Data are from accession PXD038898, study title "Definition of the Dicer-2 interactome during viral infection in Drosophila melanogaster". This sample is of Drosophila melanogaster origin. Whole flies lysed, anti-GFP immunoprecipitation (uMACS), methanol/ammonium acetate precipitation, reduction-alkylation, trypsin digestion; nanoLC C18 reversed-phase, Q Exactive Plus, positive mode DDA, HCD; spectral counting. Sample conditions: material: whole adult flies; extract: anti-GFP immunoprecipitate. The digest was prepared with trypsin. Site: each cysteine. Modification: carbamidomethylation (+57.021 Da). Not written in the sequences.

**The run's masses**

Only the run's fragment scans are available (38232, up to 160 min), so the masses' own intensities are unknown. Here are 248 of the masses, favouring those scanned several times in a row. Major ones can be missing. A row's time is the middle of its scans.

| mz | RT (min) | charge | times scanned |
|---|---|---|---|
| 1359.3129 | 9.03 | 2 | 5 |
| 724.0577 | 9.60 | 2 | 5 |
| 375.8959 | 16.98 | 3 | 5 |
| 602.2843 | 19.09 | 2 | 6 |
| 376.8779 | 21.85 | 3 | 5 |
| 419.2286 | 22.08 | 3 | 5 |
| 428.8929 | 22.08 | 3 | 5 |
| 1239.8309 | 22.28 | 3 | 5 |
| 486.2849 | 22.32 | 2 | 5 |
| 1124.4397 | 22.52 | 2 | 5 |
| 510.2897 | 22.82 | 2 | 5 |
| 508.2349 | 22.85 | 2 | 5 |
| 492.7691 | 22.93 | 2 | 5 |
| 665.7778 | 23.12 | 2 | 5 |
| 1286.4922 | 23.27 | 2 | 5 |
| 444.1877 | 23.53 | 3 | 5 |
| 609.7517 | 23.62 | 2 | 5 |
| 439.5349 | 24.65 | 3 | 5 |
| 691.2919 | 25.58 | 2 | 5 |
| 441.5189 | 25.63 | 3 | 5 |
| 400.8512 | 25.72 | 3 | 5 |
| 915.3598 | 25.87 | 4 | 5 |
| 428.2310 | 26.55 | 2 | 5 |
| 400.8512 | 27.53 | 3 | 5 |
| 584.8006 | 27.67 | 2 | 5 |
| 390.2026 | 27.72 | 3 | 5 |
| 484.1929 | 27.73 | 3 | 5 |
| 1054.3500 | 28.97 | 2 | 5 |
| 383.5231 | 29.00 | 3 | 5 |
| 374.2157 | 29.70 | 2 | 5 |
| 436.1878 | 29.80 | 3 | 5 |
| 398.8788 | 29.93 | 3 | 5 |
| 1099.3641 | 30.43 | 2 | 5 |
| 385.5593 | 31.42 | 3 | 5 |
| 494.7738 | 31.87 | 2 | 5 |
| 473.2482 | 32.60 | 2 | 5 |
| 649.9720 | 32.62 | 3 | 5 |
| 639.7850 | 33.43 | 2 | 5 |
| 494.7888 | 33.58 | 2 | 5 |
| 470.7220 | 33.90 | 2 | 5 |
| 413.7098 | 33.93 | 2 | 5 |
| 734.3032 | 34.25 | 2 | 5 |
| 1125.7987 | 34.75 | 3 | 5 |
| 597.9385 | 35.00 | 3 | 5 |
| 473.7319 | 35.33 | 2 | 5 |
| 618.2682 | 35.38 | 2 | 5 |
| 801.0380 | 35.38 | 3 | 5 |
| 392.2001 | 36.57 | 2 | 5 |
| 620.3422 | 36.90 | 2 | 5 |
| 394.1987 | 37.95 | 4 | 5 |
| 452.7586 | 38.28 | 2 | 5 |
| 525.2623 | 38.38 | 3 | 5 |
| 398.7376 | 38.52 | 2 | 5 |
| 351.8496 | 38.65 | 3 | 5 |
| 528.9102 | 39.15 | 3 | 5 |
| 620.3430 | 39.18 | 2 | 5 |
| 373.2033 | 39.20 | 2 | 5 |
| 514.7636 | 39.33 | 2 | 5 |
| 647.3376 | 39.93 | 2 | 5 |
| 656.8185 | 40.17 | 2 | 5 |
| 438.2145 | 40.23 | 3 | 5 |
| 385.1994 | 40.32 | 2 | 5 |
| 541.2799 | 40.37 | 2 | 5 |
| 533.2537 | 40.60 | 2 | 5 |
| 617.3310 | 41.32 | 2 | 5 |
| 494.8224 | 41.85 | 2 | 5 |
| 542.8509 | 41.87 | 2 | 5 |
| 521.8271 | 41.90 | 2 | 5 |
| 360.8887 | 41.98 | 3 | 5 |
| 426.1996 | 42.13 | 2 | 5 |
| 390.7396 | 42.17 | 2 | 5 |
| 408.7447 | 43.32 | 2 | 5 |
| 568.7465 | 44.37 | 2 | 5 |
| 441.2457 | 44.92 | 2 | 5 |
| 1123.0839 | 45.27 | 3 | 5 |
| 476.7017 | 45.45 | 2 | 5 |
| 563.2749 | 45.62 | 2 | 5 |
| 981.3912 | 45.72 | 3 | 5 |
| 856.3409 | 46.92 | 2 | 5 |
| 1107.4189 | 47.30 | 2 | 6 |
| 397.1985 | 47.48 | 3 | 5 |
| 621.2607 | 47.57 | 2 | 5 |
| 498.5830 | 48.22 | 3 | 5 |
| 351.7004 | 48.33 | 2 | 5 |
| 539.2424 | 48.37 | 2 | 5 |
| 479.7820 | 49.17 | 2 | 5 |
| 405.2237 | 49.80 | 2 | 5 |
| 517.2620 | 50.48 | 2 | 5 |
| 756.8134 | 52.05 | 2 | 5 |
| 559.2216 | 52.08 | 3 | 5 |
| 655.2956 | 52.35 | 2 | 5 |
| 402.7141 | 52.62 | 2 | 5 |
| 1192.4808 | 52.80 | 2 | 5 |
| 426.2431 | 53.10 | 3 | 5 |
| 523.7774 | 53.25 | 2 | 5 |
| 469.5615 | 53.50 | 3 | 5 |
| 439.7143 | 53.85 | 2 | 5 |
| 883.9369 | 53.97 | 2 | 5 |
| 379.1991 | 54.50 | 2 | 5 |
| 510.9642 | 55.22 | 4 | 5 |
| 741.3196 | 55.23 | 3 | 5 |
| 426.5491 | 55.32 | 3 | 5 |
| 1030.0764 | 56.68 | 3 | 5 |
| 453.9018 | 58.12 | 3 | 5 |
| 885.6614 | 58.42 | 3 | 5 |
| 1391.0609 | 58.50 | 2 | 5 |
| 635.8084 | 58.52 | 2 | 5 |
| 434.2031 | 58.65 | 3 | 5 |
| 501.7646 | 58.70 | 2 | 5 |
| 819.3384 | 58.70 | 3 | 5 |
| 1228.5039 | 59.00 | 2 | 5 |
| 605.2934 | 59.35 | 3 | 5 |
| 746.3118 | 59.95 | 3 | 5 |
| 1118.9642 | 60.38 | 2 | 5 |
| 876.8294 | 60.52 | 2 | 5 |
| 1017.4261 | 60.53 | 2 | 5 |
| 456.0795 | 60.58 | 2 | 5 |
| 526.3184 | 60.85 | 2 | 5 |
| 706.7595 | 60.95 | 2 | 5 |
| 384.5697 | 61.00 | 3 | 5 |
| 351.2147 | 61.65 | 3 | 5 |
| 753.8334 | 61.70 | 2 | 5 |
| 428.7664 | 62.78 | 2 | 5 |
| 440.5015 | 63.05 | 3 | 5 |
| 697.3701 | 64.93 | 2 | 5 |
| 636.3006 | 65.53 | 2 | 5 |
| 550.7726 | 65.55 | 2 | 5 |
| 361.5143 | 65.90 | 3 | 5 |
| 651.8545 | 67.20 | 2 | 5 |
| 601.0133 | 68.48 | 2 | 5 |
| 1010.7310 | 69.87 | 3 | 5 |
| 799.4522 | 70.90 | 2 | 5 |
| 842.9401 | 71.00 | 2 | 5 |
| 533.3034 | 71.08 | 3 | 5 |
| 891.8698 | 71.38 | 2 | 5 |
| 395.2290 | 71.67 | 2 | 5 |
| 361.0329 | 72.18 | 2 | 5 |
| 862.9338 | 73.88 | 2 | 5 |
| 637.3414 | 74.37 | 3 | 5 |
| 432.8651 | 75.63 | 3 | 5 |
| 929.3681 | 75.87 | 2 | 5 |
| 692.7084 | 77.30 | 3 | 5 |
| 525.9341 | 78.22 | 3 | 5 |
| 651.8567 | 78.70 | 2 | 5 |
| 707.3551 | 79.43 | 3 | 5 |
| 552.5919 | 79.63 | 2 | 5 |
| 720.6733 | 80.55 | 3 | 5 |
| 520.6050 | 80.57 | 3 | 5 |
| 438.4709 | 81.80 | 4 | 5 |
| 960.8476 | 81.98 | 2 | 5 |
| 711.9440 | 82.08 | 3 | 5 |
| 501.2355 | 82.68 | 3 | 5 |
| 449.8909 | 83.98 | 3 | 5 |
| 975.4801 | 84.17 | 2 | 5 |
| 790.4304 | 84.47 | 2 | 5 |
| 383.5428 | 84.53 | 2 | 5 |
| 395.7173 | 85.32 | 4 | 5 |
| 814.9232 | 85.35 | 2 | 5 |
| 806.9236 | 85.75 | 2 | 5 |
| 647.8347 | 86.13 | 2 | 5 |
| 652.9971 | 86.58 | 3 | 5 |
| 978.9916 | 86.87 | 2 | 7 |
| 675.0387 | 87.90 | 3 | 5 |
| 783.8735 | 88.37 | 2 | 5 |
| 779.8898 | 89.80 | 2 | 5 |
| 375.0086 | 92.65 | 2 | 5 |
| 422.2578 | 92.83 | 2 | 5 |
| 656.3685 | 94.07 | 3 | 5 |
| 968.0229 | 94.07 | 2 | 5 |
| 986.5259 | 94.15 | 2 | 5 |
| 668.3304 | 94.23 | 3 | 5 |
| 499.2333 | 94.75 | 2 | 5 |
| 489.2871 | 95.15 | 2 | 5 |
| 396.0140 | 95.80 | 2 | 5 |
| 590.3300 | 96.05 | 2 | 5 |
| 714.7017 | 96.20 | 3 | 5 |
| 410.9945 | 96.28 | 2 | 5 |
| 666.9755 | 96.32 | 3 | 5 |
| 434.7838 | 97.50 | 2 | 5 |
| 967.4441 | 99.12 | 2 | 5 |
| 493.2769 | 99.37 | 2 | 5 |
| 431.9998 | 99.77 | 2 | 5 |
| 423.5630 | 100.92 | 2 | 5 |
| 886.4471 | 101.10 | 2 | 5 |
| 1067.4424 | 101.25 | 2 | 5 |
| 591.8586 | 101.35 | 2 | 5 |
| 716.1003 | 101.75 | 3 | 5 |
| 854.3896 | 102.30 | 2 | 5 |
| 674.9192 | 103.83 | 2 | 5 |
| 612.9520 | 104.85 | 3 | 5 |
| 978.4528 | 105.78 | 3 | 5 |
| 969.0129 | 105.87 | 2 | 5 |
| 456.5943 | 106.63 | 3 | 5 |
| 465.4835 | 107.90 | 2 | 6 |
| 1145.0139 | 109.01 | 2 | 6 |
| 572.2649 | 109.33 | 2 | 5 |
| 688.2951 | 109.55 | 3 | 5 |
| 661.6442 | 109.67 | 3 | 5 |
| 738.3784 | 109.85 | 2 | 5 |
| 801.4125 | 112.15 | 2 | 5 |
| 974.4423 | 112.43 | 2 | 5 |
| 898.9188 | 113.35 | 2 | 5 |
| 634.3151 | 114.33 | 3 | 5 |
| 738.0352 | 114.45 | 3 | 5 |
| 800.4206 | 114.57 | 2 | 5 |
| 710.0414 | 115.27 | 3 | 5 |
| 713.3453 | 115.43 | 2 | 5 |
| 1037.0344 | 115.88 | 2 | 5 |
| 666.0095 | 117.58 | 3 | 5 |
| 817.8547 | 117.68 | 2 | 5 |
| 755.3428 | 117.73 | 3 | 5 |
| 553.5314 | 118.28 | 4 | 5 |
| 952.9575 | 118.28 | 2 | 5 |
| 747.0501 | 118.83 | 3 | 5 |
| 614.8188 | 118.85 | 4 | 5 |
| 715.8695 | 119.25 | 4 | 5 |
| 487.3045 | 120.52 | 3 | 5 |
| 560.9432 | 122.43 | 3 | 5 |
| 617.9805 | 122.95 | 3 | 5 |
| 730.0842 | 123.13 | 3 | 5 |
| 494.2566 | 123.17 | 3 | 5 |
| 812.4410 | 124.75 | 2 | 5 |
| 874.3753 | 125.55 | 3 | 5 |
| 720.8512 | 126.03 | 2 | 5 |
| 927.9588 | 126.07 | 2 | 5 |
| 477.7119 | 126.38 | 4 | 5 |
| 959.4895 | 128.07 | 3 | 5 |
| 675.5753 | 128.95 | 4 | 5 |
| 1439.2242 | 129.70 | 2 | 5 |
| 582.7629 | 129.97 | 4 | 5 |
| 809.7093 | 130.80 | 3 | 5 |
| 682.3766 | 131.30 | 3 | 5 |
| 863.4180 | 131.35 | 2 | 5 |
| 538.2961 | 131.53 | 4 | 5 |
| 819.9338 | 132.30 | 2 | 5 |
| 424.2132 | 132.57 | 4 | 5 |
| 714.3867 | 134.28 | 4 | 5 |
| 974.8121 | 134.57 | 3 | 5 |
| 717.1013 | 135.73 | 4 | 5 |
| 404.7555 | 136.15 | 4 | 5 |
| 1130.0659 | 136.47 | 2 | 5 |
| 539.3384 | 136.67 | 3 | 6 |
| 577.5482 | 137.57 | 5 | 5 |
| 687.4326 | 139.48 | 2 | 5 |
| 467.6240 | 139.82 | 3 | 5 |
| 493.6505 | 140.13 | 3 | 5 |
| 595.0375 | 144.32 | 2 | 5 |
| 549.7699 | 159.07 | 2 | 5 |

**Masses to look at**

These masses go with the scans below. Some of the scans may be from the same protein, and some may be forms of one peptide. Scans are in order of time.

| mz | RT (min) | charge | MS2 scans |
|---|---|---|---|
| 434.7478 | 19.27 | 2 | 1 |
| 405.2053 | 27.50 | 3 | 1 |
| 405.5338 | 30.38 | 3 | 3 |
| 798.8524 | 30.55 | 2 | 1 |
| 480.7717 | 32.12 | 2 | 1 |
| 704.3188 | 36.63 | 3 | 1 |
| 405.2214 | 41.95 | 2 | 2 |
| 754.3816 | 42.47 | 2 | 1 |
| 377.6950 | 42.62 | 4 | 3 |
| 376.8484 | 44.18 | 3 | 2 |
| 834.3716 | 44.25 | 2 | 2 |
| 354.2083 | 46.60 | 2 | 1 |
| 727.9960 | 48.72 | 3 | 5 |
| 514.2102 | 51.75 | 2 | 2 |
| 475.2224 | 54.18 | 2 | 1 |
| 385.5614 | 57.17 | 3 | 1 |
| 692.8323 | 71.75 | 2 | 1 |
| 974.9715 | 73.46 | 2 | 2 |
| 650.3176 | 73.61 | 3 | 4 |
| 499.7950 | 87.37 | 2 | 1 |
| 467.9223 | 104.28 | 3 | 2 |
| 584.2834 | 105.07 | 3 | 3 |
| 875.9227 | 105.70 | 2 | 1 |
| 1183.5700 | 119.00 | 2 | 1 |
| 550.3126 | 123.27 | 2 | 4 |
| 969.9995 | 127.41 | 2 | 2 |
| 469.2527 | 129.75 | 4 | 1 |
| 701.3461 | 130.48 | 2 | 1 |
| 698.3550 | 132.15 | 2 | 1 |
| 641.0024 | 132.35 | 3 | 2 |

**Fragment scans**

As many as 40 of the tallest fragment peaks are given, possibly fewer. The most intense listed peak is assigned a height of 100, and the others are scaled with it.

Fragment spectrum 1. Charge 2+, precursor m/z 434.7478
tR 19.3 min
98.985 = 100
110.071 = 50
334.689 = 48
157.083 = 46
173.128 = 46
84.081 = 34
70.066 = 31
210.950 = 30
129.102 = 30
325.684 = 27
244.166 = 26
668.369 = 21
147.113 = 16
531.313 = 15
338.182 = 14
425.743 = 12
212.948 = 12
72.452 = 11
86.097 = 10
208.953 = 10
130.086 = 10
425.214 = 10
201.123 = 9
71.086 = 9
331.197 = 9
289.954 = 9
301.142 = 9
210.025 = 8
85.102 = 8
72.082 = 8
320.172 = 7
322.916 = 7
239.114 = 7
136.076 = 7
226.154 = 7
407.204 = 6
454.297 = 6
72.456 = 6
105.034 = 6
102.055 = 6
What each peak is:
70.07 → immonium P
72.08 → immonium V
84.08 → immonium K-NH3
86.10 → immonium L/I
110.07 → immonium H
129.10 → y1-H2O
130.09 → y1-NH3
147.11 → y1
173.13 → a2
201.12 → b2
226.15 → y2-H2O
239.11 → int. HT
244.17 → y2
320.17 → b3-H2O
325.68 → y6-H2O²⁺
331.20 → y3
334.69 → y6²⁺
338.18 → b3
425.21 → int. HTVS
425.74 → precursor-H2O²⁺
531.31 → y5
668.37 → y6
Leading candidate: SLHTVSPK (very strong, 99%)

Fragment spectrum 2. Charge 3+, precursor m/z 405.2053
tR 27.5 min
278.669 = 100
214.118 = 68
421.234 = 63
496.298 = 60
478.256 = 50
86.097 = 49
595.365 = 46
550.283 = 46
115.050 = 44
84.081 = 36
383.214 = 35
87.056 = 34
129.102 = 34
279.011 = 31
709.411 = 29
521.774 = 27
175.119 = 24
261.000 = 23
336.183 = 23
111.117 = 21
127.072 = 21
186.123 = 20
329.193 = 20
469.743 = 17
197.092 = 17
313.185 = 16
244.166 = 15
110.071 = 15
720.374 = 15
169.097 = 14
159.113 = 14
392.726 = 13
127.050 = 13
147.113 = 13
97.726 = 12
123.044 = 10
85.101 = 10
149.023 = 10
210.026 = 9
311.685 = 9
What each peak is:
86.10 → immonium L/I
87.06 → a2
115.05 → b2
175.12 → y1
278.67 → y5²⁺
329.19 → y3
336.18 → y6²⁺
392.73 → y7²⁺
421.23 → y8²⁺
469.74 → y9-NH3²⁺
478.26 → y9²⁺
521.77 → y10²⁺
550.28 → y11²⁺
Leading candidate: GGGSNGLDARPGR (very strong, 99%)
Likely interfering peptide: VNVIHAR [z=2] - b2 214.12, b3 313.19, y3 383.21, y4 496.30, y5 595.37, y6 709.41

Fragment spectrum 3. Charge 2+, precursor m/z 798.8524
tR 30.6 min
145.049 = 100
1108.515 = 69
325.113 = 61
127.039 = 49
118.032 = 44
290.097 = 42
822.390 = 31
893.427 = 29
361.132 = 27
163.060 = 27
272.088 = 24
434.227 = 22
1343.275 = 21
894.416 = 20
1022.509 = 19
What each peak is:
272.09 → b3-H2O
290.10 → b3
361.13 → b4
434.23 → y4
822.39 → y8
893.43 → y9
1108.52 → y11
Leading candidate: SSDAQSQATASEAESK (strong, 90%)

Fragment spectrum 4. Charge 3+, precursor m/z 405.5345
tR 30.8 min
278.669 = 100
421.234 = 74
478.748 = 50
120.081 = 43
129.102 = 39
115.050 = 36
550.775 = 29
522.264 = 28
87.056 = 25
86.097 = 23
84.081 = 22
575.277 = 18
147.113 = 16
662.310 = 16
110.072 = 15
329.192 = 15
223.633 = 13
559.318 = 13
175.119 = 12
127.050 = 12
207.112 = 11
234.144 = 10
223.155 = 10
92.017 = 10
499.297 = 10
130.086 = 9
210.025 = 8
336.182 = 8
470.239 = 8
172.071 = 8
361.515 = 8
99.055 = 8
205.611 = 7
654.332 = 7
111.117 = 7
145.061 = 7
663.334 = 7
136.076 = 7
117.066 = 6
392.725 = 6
Against scan 2, this peptide measures about 0.99 Da heavier. Recurring here: scan 2's b2, y1, y3, y5²⁺, y6²⁺, y7²⁺ and y8²⁺. Shifted by that mass, divided by the ion's charge: scan 2's y9²⁺ to 478.75, y10²⁺ to 522.26, y11²⁺ to 550.78.
What each peak is:
86.10 → immonium L/I
87.06 → a2
115.05 → b2
117.07 → int. GS-CO
127.05 → int. GS-H2O
145.06 → int. GS
172.07 → b3
175.12 → y1
278.67 → y5²⁺
329.19 → y3
336.18 → y6²⁺
392.73 → y7²⁺
421.23 → y8²⁺
470.24 → y9-NH3²⁺
478.75 → y9²⁺
522.26 → y10²⁺
550.78 → y11²⁺
654.33 → y6-NH3
Leading candidate: GGGSN[Deamidated]GLDARPGR (very strong, 99%)

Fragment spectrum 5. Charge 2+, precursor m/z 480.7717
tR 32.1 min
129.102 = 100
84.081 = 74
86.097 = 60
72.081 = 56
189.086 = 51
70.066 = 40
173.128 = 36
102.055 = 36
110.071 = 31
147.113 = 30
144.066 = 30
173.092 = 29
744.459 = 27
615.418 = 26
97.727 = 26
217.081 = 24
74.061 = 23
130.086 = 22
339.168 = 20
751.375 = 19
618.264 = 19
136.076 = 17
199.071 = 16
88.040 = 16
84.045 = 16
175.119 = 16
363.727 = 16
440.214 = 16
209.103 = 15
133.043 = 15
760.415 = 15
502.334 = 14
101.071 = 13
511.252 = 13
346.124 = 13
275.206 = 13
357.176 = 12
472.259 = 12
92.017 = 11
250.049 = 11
What each peak is:
74.06 → immonium T
84.05 → immonium E-H2O
84.08 → immonium K-NH3
86.10 → immonium L/I
88.04 → a1
102.06 → immonium E
129.10 → y1-H2O
130.09 → y1-NH3
147.11 → y1
189.09 → a2
199.07 → b2-H2O
217.08 → b2
275.21 → y2
339.17 → int. EIN-H2O
346.12 → b3
357.18 → int. EIN
363.73 → y6-H2O²⁺
472.26 → precursor-NH3²⁺
502.33 → y4
615.42 → y5
744.46 → y6
Leading candidate: DTEINIKK (very strong, 99%)

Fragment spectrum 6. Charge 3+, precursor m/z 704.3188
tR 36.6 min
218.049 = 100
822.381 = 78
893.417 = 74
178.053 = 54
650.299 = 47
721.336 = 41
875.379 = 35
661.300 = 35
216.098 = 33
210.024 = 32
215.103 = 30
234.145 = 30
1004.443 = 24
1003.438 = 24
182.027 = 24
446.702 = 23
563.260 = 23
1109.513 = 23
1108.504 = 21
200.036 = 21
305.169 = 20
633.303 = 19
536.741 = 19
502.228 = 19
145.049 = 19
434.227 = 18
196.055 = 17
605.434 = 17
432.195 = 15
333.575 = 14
Relative to scan 3, the neutral mass is about 514.24 Da heavier. The peaks in common include that scan's y4, y8, y9 and y11. Shifted by that mass: that scan's b4 to 875.38 (b9 here).
What each peak is:
215.10 → b2
216.10 → int. QS
234.15 → y2
434.23 → y4
502.23 → b10²⁺
536.74 → b11-H2O²⁺
563.26 → y5
650.30 → y6
721.34 → y7
822.38 → y8
875.38 → b9
893.42 → y9
1003.44 → b10
1004.44 → y10-NH3
1108.50 → y11
1109.51 → y11+i
Leading candidate: VDDGKSSDAQSQATASEAESK (very strong, 99%)

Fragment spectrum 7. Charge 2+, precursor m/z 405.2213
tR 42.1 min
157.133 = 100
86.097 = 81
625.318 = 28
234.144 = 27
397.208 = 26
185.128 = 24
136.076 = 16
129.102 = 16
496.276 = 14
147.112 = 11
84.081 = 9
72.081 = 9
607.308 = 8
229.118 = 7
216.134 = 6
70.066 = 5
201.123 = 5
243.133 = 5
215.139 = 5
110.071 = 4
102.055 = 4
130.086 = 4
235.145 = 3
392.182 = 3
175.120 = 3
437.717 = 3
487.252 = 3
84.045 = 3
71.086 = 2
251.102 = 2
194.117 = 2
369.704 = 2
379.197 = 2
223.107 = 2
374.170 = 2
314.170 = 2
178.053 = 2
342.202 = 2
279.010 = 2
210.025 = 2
What each peak is:
72.08 → immonium V
84.05 → immonium E-H2O
84.08 → immonium K-NH3
86.10 → immonium L/I
102.06 → immonium E
129.10 → y1-H2O
130.09 → y1-NH3
136.08 → immonium Y
147.11 → y1
157.13 → a2
185.13 → b2
201.12 → int. EV-CO
215.14 → int. LE-CO
216.13 → y2-H2O
223.11 → int. YS-CO
229.12 → int. EV
234.14 → y2
243.13 → int. LE
251.10 → int. YS
314.17 → b3
342.20 → int. LEV
369.70 → y6²⁺
374.17 → int. EVY-H2O
379.20 → y3-H2O
392.18 → int. EVY
397.21 → y3
496.28 → y4
607.31 → y5-H2O
625.32 → y5
Leading candidate: ALEVYSK (strong, 90%)

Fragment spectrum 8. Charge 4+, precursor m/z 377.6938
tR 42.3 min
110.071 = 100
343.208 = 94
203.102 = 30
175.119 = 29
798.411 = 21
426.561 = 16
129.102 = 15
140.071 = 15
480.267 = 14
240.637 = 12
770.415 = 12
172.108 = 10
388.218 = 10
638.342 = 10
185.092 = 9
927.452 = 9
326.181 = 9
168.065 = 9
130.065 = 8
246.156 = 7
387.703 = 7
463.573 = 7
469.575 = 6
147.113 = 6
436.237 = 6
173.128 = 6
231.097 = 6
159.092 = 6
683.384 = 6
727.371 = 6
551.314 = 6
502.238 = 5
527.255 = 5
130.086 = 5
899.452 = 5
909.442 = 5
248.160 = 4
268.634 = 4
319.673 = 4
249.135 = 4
What each peak is:
110.07 → immonium H
172.11 → y3²⁺
175.12 → y1
203.10 → a2
231.10 → b2
240.64 → y4²⁺
246.16 → y2
319.67 → y6²⁺
326.18 → y3-NH3
343.21 → y3
388.22 → y11³⁺
426.56 → y12³⁺
469.58 → y13³⁺
480.27 → y4
638.34 → y6
Leading candidate: TEDGRPTLSAHPAR (strong, 90%)

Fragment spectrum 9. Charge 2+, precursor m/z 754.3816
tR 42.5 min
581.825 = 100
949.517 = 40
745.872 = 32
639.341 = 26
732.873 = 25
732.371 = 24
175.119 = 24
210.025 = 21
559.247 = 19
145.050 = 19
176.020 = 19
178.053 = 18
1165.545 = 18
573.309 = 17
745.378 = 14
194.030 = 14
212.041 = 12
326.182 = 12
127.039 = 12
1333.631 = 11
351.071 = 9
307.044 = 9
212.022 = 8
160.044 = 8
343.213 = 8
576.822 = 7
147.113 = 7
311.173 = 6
What each peak is:
175.12 → y1
326.18 → y3-NH3
343.21 → y3
559.25 → b5
573.31 → y11-NH3²⁺
581.83 → y11²⁺
639.34 → y12²⁺
745.38 → precursor-H2O²⁺
745.87 → precursor-NH3²⁺
949.52 → y9
1165.55 → b11
1333.63 → b13
Leading candidate: TEDGRPTLSAHPAR (strong, 90%)

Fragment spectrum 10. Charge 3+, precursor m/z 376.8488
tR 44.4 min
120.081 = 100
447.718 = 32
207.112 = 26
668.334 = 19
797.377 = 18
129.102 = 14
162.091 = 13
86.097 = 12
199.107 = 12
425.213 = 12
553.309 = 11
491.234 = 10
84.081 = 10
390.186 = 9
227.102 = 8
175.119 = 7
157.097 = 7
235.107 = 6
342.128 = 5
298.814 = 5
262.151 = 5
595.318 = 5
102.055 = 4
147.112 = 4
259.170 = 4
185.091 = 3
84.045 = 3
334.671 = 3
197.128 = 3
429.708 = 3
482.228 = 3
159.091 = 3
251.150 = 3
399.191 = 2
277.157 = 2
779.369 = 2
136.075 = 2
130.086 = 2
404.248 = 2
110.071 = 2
What each peak is:
84.05 → immonium E-H2O
84.08 → immonium K-NH3
102.06 → immonium E
120.08 → immonium F
136.08 → immonium Y
157.10 → int. SP-CO
175.12 → y1
185.09 → int. SP
199.11 → int. PE-CO
207.11 → a2
227.10 → int. PE
235.11 → b2
262.15 → y2
277.16 → y4²⁺
298.81 → y7³⁺
334.67 → y5²⁺
342.13 → int. PED
390.19 → y6-H2O²⁺
399.19 → y6²⁺
425.21 → y3
447.72 → y7²⁺
482.23 → y8-H2O²⁺
491.23 → y8²⁺
553.31 → y4
668.33 → y5
779.37 → y6-H2O
797.38 → y6
Leading candidate: FSPEDKYSR (very strong, 99%)

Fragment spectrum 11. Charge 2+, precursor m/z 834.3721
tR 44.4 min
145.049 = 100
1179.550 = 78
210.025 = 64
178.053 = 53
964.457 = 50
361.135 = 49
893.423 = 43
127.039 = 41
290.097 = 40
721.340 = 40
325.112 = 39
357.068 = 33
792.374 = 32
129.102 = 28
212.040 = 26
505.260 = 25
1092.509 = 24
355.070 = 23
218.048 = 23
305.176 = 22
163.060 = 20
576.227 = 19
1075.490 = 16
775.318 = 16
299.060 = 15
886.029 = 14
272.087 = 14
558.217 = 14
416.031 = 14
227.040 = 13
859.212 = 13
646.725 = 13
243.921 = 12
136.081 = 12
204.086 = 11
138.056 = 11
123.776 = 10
Relative to scan 3, this peptide measures about 71.04 Da heavier. Shared peaks include scan 3's b3 and b4. Moved by the same mass: scan 3's y4 to 505.26 (y5 here), y8 to 893.42 (y9 here), y9 to 964.46 (y10 here), y11 to 1179.55 (y12 here).
What each peak is:
272.09 → b3-H2O
290.10 → b3
305.18 → y3
361.14 → b4
505.26 → y5
558.22 → b6-H2O
576.23 → b6
721.34 → y7
775.32 → b8
792.37 → y8
893.42 → y9
964.46 → y10
1075.49 → y11-NH3
1092.51 → y11
1179.55 → y12
Leading candidate: SSDAQSQATASEAESKA (very strong, 99%)

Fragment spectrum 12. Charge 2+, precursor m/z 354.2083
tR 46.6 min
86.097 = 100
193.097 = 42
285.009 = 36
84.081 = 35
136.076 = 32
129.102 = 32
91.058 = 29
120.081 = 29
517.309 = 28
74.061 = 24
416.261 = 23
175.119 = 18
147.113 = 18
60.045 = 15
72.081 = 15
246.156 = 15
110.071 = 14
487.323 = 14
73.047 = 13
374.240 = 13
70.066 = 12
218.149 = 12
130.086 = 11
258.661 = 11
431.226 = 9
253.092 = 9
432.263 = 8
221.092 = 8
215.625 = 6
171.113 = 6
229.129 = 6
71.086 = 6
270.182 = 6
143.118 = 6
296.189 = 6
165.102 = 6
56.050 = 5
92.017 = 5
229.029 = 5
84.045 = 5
What each peak is:
72.08 → immonium V
84.08 → immonium K-NH3
86.10 → immonium L/I
129.10 → y1-H2O
130.09 → y1-NH3
136.08 → immonium Y
147.11 → y1
193.10 → a2
218.15 → y2
221.09 → b2
270.18 → int. LGV
374.24 → y4
487.32 → y5
Leading candidate: GYLGVAK (strong, 95%)

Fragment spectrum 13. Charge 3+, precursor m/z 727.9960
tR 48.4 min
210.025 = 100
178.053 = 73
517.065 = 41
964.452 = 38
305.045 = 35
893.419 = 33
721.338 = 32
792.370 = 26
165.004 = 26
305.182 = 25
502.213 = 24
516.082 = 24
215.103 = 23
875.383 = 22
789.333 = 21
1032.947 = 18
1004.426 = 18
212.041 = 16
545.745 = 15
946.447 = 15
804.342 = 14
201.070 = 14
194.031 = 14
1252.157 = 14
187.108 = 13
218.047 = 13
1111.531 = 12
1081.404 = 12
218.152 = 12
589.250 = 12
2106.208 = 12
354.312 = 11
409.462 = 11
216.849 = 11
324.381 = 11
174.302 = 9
Against scan 6, this peptide measures about 71.03 Da heavier. Recurring here: scan 6's b2 and b9. Shifted by that mass: scan 6's y2 to 305.18 (y3 here), y6 to 721.34 (y7 here), y7 to 792.37 (y8 here), y8 to 893.42 (y9 here), y9 to 964.45 (y10 here).
What each peak is:
187.11 → a2
215.10 → b2
218.15 → y2
305.18 → y3
502.21 → b10²⁺
545.75 → b11²⁺
721.34 → y7
792.37 → y8
804.34 → b8
875.38 → b9
893.42 → y9
946.45 → y10-H2O
964.45 → y10
1032.95 → y21-H2O²⁺
Leading candidate: VDDGKSSDAQSQATASEAESKA (very strong, 99%)

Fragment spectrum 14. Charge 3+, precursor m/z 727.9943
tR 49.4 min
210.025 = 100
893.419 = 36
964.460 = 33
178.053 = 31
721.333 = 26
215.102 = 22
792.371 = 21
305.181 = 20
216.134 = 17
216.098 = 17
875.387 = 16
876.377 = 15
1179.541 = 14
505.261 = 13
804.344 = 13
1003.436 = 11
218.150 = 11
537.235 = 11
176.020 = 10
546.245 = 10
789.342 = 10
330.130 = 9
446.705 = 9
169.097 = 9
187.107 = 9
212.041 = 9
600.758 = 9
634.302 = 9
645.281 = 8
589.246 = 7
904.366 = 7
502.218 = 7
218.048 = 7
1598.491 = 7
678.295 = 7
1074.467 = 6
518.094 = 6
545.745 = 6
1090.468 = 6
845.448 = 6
Same precursor as scan 13. Recurring here: that scan's b10²⁺, b11²⁺, y2, y3, y7, y8, y9 and y10.
What each peak is:
187.11 → a2
215.10 → b2
216.10 → int. QS
216.13 → int. KS
218.15 → y2
305.18 → y3
330.13 → b3
502.22 → b10²⁺
505.26 → y5
545.75 → b11²⁺
600.76 → b12-H2O²⁺
634.30 → y6
645.28 → b13²⁺
721.33 → y7
792.37 → y8
804.34 → b8
875.39 → b9
876.38 → y9-NH3
893.42 → y9
964.46 → y10
1003.44 → b10
1090.47 → b11
1179.54 → y12
Leading candidate: VDDGKSSDAQSQATASEAESKA (very strong, 99%)

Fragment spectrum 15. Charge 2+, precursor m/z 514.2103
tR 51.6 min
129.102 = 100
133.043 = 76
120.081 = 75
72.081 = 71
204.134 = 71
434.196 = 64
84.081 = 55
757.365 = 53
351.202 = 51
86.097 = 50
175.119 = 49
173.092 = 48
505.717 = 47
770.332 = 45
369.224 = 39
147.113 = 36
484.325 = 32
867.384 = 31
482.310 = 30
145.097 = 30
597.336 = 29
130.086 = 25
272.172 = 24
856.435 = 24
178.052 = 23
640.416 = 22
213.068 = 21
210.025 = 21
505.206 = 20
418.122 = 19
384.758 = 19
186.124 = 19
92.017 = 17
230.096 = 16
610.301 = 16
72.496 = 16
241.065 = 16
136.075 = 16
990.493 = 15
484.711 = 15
What each peak is:
72.08 → immonium V
84.08 → immonium K-NH3
120.08 → immonium F
129.10 → y1-H2O
130.09 → y1-NH3
133.04 → a1
147.11 → y1
186.12 → y2-H2O
204.13 → y2
230.10 → a2
351.20 → y3
418.12 → b3
434.20 → y7²⁺
505.21 → precursor-H2O²⁺
610.30 → y5
770.33 → y6
867.38 → y7
Leading candidate: CPCCVFGK (very strong, 99%)
Likely interfering peptide: TAVCDIPPR [z=2] - b2 173.09, y1 175.12, y2 272.17, y3 369.22, y4 482.31, y5 597.34, y6 757.37, y7 856.44

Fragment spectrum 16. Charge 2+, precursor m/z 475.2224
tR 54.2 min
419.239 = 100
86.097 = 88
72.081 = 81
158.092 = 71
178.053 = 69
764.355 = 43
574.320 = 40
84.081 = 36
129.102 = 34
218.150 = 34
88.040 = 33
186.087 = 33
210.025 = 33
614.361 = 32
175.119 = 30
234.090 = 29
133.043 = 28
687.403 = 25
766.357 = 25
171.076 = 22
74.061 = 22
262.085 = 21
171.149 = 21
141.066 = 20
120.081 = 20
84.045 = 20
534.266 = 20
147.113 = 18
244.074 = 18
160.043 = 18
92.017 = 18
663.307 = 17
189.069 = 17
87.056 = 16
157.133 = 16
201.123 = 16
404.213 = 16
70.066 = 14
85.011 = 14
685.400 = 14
What each peak is:
70.07 → immonium P
74.06 → immonium T
84.05 → immonium E-H2O
87.06 → a1
88.04 → immonium D
120.08 → immonium F
158.09 → a2
175.12 → y1
186.09 → b2
419.24 → y3
534.27 → y4
663.31 → y5
764.36 → y6
Leading candidate: NATEDPFR (very strong, 99%)

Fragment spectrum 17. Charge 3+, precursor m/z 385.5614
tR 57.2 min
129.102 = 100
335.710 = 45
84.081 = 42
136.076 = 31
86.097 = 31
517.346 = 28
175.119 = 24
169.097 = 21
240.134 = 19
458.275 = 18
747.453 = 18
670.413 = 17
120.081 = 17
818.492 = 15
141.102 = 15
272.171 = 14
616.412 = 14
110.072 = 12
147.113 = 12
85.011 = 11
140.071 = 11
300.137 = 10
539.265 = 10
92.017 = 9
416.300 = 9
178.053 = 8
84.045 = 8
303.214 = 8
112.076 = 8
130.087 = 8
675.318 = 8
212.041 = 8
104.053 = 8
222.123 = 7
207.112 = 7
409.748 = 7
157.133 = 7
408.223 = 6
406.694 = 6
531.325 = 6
What each peak is:
84.05 → a1
84.08 → immonium K-NH3
86.10 → immonium L/I
104.05 → immonium M
169.10 → b3²⁺
175.12 → y1
222.12 → b2-H2O
240.13 → b2
300.14 → int. PAM
303.21 → y2
408.22 → b4
409.75 → y7²⁺
416.30 → y3
458.28 → y8²⁺
517.35 → y4
539.27 → b5
616.41 → y5
747.45 → y6
818.49 → y7
Leading candidate: [Gln->pyro-Glu]-QKPAMVTIKR (very strong, 99%)

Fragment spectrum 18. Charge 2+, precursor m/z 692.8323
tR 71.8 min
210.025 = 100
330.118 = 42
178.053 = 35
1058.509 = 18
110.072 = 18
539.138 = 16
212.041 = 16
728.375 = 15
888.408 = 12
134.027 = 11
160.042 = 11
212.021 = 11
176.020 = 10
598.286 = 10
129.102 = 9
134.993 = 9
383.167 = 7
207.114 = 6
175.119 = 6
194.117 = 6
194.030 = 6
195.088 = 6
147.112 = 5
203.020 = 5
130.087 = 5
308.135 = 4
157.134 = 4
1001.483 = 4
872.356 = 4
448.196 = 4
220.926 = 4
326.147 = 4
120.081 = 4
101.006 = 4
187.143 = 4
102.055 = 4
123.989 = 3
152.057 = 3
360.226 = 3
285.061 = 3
What each peak is:
102.06 → immonium E
110.07 → immonium H
175.12 → y1
308.14 → b3-H2O
326.15 → b3
383.17 → b4
598.29 → y10²⁺
728.38 → y6
888.41 → y7
1001.48 → y8
1058.51 → y9
Leading candidate: TSHGICPPEVMR via the M+1 peak (very strong, 99%)

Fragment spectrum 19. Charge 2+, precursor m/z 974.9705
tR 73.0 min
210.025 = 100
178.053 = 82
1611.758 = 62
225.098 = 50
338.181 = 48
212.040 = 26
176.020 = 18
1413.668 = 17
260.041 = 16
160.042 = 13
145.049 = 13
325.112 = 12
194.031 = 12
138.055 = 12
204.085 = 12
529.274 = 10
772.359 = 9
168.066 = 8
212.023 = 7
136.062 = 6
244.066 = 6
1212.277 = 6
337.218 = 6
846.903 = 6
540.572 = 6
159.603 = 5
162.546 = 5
What each peak is:
225.10 → b2
338.18 → b3
529.27 → y4
772.36 → y6
1413.67 → y12
1611.76 → y14
Leading candidate: SHLPTPTNTLDNEPQER (strong, 90%)

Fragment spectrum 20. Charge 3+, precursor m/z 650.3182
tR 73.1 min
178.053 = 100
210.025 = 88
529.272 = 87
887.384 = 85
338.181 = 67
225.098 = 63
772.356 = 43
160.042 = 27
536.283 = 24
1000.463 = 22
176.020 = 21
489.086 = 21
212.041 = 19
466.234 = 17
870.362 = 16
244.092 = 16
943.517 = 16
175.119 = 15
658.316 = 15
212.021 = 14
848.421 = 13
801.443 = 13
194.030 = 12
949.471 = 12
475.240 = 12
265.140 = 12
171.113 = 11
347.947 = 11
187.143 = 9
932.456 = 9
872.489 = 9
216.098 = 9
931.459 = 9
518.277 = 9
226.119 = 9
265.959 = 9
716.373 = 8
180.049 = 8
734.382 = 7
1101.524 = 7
The same neutral mass as scan 19, in a different charge state and at about the same time. Shared peaks include scan 19's b2, b3, y4 and y6.
What each peak is:
175.12 → y1
216.10 → int. TN
225.10 → b2
226.12 → int. PQ
244.09 → int. NE
265.14 → y4²⁺
338.18 → b3
466.23 → b9-H2O²⁺
475.24 → b9²⁺
518.28 → b5-H2O
529.27 → y4
536.28 → b5
658.32 → y5
716.37 → b7-H2O
734.38 → b7
772.36 → y6
848.42 → b8
870.36 → y7-NH3
887.38 → y7
931.46 → y16²⁺
932.46 → b9-NH3
949.47 → b9
1000.46 → y8
1101.52 → y9
Leading candidate: SHLPTPTNTLDNEPQER (very strong, 99%)

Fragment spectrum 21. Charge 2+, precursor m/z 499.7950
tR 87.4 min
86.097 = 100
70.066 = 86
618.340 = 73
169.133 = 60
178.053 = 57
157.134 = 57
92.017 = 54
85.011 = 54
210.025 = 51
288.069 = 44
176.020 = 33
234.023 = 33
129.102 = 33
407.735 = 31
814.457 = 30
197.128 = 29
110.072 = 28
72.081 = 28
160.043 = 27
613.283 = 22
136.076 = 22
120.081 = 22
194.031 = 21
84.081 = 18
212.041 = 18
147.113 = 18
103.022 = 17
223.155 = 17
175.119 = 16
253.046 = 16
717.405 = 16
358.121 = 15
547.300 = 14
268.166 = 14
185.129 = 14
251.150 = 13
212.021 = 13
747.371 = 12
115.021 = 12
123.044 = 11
What each peak is:
70.07 → immonium P
72.08 → immonium V
86.10 → immonium L/I
157.13 → a2
175.12 → y1
185.13 → b2
268.17 → int. PVA
407.74 → y8²⁺
547.30 → y5
618.34 → y6
717.41 → y7
814.46 → y8
Leading candidate: AIPVAMAGLR (very strong, 99%)

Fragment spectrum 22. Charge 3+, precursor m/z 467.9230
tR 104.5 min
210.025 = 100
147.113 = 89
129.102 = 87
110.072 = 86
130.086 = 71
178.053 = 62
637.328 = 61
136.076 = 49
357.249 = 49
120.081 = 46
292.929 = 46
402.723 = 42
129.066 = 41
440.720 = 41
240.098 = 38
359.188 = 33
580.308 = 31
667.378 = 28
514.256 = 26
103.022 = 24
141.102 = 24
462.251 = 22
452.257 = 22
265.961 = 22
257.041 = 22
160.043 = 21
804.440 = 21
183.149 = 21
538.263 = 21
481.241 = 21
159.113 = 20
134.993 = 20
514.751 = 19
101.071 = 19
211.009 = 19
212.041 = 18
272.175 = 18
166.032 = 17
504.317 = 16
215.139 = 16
What each peak is:
101.07 → a1
110.07 → immonium H
120.08 → immonium F
129.10 → y1-H2O
130.09 → y1-NH3
136.08 → immonium Y
147.11 → y1
240.10 → b2-NH3
357.25 → y3
359.19 → b6-H2O²⁺
402.72 → y6²⁺
440.72 → b7-H2O²⁺
452.26 → y7²⁺
462.25 → precursor-NH3³⁺
481.24 → b4-H2O
504.32 → y4
514.26 → b8-H2O²⁺
580.31 → b5-H2O
667.38 → y5
804.44 → y6
Leading candidate: QQEIVHYFPIK (very strong, 99%)

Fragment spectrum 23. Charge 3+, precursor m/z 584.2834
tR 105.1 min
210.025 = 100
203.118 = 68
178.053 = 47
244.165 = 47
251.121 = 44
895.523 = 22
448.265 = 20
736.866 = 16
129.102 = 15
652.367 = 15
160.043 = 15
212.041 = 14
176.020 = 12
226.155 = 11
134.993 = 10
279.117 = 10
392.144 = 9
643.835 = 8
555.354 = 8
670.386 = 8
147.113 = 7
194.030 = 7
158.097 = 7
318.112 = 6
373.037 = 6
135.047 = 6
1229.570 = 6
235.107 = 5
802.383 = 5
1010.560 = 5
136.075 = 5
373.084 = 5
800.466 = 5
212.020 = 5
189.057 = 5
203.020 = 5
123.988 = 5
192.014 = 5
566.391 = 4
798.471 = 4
What each peak is:
129.10 → y1-H2O
147.11 → y1
226.16 → y2-H2O
244.17 → y2
251.12 → a2
279.12 → b2
318.11 → int. MAD
392.14 → int. DFE
448.27 → y8²⁺
555.35 → y5
643.84 → y11²⁺
652.37 → y6-H2O
736.87 → y13²⁺
798.47 → y7
802.38 → y14²⁺
895.52 → y8
1010.56 → y9
Leading candidate: FMADFEDPKDTPLPK (very strong, 99%)

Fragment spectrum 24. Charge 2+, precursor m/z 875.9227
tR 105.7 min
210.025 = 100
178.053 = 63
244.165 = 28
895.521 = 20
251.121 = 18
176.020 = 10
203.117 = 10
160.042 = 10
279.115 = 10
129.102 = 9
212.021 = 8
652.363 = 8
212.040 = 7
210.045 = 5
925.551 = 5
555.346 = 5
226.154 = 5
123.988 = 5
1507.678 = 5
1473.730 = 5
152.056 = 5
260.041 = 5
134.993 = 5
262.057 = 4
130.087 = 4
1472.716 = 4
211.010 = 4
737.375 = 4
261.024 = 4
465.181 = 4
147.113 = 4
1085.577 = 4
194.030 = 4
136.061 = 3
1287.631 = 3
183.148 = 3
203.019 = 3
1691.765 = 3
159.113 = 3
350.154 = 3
The same neutral mass as scan 23, in a different charge state. The peaks in common include scan 23's b2, y1, y2, y5 and y8.
What each peak is:
129.10 → y1-H2O
130.09 → y1-NH3
147.11 → y1
226.15 → y2-H2O
244.17 → y2
251.12 → a2
279.12 → b2
350.15 → b3
465.18 → b4
555.35 → y5
652.36 → y6-H2O
895.52 → y8
1472.72 → y13
1473.73 → y13+i
1507.68 → b13
Leading candidate: FMADFEDPKDTPLPK (very strong, 99%)

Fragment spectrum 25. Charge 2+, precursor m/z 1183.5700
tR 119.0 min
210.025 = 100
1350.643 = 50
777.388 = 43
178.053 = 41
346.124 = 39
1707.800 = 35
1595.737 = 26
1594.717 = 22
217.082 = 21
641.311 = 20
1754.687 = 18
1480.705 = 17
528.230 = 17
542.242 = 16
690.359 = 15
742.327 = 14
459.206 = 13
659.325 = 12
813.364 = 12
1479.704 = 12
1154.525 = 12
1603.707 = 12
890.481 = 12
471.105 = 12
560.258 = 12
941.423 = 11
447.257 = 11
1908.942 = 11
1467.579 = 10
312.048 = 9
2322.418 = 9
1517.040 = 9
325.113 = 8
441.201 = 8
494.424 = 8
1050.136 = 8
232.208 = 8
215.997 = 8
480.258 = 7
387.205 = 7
What each peak is:
217.08 → b2
346.12 → b3
441.20 → b4-H2O
459.21 → b4
542.24 → b5-H2O
560.26 → b5
641.31 → b6-H2O
659.33 → b6
742.33 → y6
813.36 → y7
941.42 → y8
1154.53 → y10
1350.64 → y12
1479.70 → y13
1480.71 → y13+i
1594.72 → y14
1707.80 → y15
Leading candidate: SEEITVLDEPVNVQAYDSETK (very strong, 99%)

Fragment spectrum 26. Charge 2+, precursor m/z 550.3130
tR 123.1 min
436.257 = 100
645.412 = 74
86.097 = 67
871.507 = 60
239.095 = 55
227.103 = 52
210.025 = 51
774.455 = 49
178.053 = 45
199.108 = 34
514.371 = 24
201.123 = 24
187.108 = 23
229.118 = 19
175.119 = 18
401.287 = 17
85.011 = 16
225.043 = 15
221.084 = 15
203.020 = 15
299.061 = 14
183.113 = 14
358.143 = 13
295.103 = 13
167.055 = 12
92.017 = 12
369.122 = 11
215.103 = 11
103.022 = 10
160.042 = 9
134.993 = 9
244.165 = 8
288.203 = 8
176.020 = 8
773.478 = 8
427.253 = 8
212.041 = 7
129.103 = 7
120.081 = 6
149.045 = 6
What each peak is:
86.10 → immonium L/I
175.12 → y1
199.11 → int. PE-CO
201.12 → a2
227.10 → int. PE
229.12 → b2
288.20 → y2
358.14 → int. PEM
401.29 → y3
427.25 → y7-H2O²⁺
436.26 → y7²⁺
514.37 → y4
645.41 → y5
774.46 → y6
871.51 → y7
Leading candidate: LDPEMILLR (very strong, 99%)

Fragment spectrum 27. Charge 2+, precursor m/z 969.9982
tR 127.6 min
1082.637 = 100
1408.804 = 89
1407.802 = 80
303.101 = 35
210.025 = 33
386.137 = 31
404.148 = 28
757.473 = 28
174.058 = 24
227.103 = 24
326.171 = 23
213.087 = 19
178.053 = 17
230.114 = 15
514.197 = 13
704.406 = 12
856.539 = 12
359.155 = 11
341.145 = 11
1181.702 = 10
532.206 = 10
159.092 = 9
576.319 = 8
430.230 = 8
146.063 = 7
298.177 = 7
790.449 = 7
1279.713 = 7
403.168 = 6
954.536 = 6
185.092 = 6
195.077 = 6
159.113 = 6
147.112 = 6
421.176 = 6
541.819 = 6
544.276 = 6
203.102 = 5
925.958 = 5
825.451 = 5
What each peak is:
146.06 → a1
147.11 → y1
174.06 → b1
227.10 → int. PE
230.11 → int. TQ
303.10 → b2
326.17 → int. PEV
341.15 → int. ETQ-H2O
359.16 → int. ETQ
386.14 → b3-H2O
404.15 → b3
514.20 → b4-H2O
532.21 → b4
541.82 → y9²⁺
704.41 → y12²⁺
757.47 → y6
856.54 → y7
1082.64 → y9
1181.70 → y10
1407.80 → y12
1408.80 → y12+i
Leading candidate: [Acetyl]-METQPEVPEVPLRPFK (strong, 90%)

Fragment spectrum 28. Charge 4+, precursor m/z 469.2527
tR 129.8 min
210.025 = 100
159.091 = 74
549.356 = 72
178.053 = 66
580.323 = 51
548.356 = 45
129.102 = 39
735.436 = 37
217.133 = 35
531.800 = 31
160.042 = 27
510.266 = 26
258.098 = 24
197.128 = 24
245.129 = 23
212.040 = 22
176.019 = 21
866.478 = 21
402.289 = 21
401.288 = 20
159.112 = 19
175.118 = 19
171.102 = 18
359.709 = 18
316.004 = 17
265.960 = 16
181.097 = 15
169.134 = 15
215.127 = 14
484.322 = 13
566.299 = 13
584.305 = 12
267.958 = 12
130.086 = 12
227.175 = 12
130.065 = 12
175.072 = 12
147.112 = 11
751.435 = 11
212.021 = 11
What each peak is:
129.10 → y1-H2O
130.09 → y1-NH3
147.11 → y1
510.27 → y4
531.80 → y9²⁺
566.30 → b5-H2O
580.32 → y10²⁺
584.31 → b5
751.44 → y6
866.48 → y7
Leading candidate: EPIPFMPPVDKLPHEK (strong, 90%)

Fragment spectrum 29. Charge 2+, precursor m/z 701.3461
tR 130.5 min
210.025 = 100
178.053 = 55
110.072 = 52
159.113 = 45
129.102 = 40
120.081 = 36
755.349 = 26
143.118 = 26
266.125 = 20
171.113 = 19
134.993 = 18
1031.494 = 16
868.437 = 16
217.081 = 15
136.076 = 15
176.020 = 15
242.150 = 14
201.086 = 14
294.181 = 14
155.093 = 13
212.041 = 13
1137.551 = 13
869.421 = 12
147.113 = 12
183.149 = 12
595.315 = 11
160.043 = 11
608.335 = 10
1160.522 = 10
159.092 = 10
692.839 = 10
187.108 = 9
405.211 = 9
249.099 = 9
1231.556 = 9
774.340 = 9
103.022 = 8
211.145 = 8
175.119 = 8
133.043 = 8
What each peak is:
133.04 → immonium C(cam)
136.08 → immonium Y
143.12 → a2
171.11 → b2
175.12 → y1
242.15 → b3
595.32 → y5
692.84 → precursor-NH3²⁺
755.35 → y6
868.44 → y7
1031.49 → y8
1160.52 → y9
Leading candidate: GIAEYLCGLYSR (very strong, 99%)

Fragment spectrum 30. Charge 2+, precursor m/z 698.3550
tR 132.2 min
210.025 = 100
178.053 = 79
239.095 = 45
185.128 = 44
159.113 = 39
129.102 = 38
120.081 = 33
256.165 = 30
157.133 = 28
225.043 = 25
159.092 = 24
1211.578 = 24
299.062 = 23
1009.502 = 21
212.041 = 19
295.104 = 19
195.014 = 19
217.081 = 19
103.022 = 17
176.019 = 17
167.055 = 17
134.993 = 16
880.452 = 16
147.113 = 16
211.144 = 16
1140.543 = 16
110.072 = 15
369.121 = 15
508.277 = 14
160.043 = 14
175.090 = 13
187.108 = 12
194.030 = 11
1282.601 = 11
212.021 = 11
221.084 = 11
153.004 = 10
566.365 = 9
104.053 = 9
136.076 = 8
What each peak is:
104.05 → immonium M
120.08 → immonium F
129.10 → y1-H2O
147.11 → y1
157.13 → a2
185.13 → b2
256.17 → b3
508.28 → y4
880.45 → y7
1009.50 → y8
1140.54 → y9
1211.58 → y10
Leading candidate: IAAMECLVDFVK (very strong, 99%)

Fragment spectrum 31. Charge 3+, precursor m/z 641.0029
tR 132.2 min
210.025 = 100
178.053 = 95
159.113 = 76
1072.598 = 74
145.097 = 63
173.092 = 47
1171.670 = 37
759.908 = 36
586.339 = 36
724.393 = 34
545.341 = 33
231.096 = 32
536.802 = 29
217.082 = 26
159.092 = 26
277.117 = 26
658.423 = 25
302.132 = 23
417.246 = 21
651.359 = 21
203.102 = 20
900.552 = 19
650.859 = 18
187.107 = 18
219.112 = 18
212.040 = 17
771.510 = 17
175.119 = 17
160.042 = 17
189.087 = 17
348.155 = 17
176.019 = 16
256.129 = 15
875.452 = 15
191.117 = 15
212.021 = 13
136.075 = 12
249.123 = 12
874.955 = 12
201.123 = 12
What each peak is:
145.10 → a2
173.09 → b2
175.12 → y1
191.12 → int. AF-CO
203.10 → int. TE-CO
219.11 → int. AF
231.10 → int. TE
249.12 → int. FE-CO
256.13 → b3-H2O
277.12 → int. FE
302.13 → int. ATE
348.16 → int. EAF
417.25 → y3
536.80 → y9²⁺
545.34 → y4
586.34 → y10²⁺
650.86 → y11²⁺
651.36 → y11²⁺+i
658.42 → y5
724.39 → y12²⁺
759.91 → y13²⁺
771.51 → y6
874.96 → y15²⁺
875.45 → y15²⁺+i
900.55 → y7
1072.60 → y9
1171.67 → y10
Leading candidate: TATEAFEVGDEIIKLER (very strong, 99%)

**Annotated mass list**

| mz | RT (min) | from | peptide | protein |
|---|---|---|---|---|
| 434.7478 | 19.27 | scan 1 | SLHTVSPK | Taf2 |
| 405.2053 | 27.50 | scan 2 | GGGSNGLDARPGR | snRNP-U1-70K |
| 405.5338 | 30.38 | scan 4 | GGGSN[Deamidated]GLDARPGR | snRNP-U1-70K |
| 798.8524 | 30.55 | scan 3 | SSDAQSQATASEAESK | ninaE |
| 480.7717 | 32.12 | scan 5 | DTEINIKK | Tppl |
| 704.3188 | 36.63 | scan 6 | VDDGKSSDAQSQATASEAESK | ninaE |
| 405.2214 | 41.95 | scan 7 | ALEVYSK | Taf2 |
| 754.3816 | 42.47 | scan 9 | TEDGRPTLSAHPAR | Nop10 |
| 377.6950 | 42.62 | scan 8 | TEDGRPTLSAHPAR | Nop10 |
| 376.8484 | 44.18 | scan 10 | FSPEDKYSR | Nop10 |
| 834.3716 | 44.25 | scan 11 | SSDAQSQATASEAESKA | ninaE |
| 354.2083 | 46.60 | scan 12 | GYLGVAK | snRNP-U1-70K |
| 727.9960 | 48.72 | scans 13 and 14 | VDDGKSSDAQSQATASEAESKA | ninaE |
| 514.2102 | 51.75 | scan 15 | CPCCVFGK | ninaE |
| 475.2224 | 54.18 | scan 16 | NATEDPFR | snRNP-U1-70K |
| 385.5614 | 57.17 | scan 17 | [Gln->pyro-Glu]-QKPAMVTIKR | Taf2 |
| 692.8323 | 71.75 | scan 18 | TSHGICPPEVMR via the M+1 peak | Taf2 |
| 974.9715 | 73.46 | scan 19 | SHLPTPTNTLDNEPQER | Taf2 |
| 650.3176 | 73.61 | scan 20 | SHLPTPTNTLDNEPQER | Taf2 |
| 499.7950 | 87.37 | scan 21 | AIPVAMAGLR | Taf2 |
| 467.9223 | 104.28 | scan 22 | QQEIVHYFPIK | Taf2 |
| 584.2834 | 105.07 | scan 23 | FMADFEDPKDTPLPK | snRNP-U1-70K |
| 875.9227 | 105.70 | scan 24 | FMADFEDPKDTPLPK | snRNP-U1-70K |
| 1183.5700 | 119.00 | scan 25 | SEEITVLDEPVNVQAYDSETK | Taf2 |
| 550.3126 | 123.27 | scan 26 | LDPEMILLR | Taf2 |
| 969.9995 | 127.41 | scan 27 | [Acetyl]-METQPEVPEVPLRPFK | Taf2 |
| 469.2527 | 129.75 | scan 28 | EPIPFMPPVDKLPHEK | snRNP-U1-70K |
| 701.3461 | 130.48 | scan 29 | GIAEYLCGLYSR | Taf2 |
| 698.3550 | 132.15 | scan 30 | IAAMECLVDFVK | Taf2 |
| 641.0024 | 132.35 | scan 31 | TATEAFEVGDEIIKLER | Taf2 |

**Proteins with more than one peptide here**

- Scans 1, 7, 17, 18, 19, 20, 21, 22, 25, 26, 27, 29, 30 and 31: 13 peptides of Transcription initiation factor TFIID subunit 2 (Taf2, Q24325). These scans cover residues 1-16, 92-98, 364-375, 429-447, 633-641, 755-776, 893-904 and 1026-1090 of its 1221 residues.
- Scans 2, 4, 12, 16, 23, 24 and 28: 5 peptides of U1 small nuclear ribonucleoprotein 70 kDa (snRNP-U1-70K, P17133). These scans cover residues 17-32, 36-57, 95-102 and 237-249 of its 448 residues.
- Scans 3, 6, 11, 13, 14 and 15: 5 peptides of Opsin Rh1 (ninaE, P06002). These scans cover residues 344-373 of its 373 residues.
- Scans 8, 9 and 10: 2 peptides of H/ACA ribonucleoprotein complex subunit 3 (Nop10, Q9V5P6). These scans cover residues 21-43 of its 64 residues.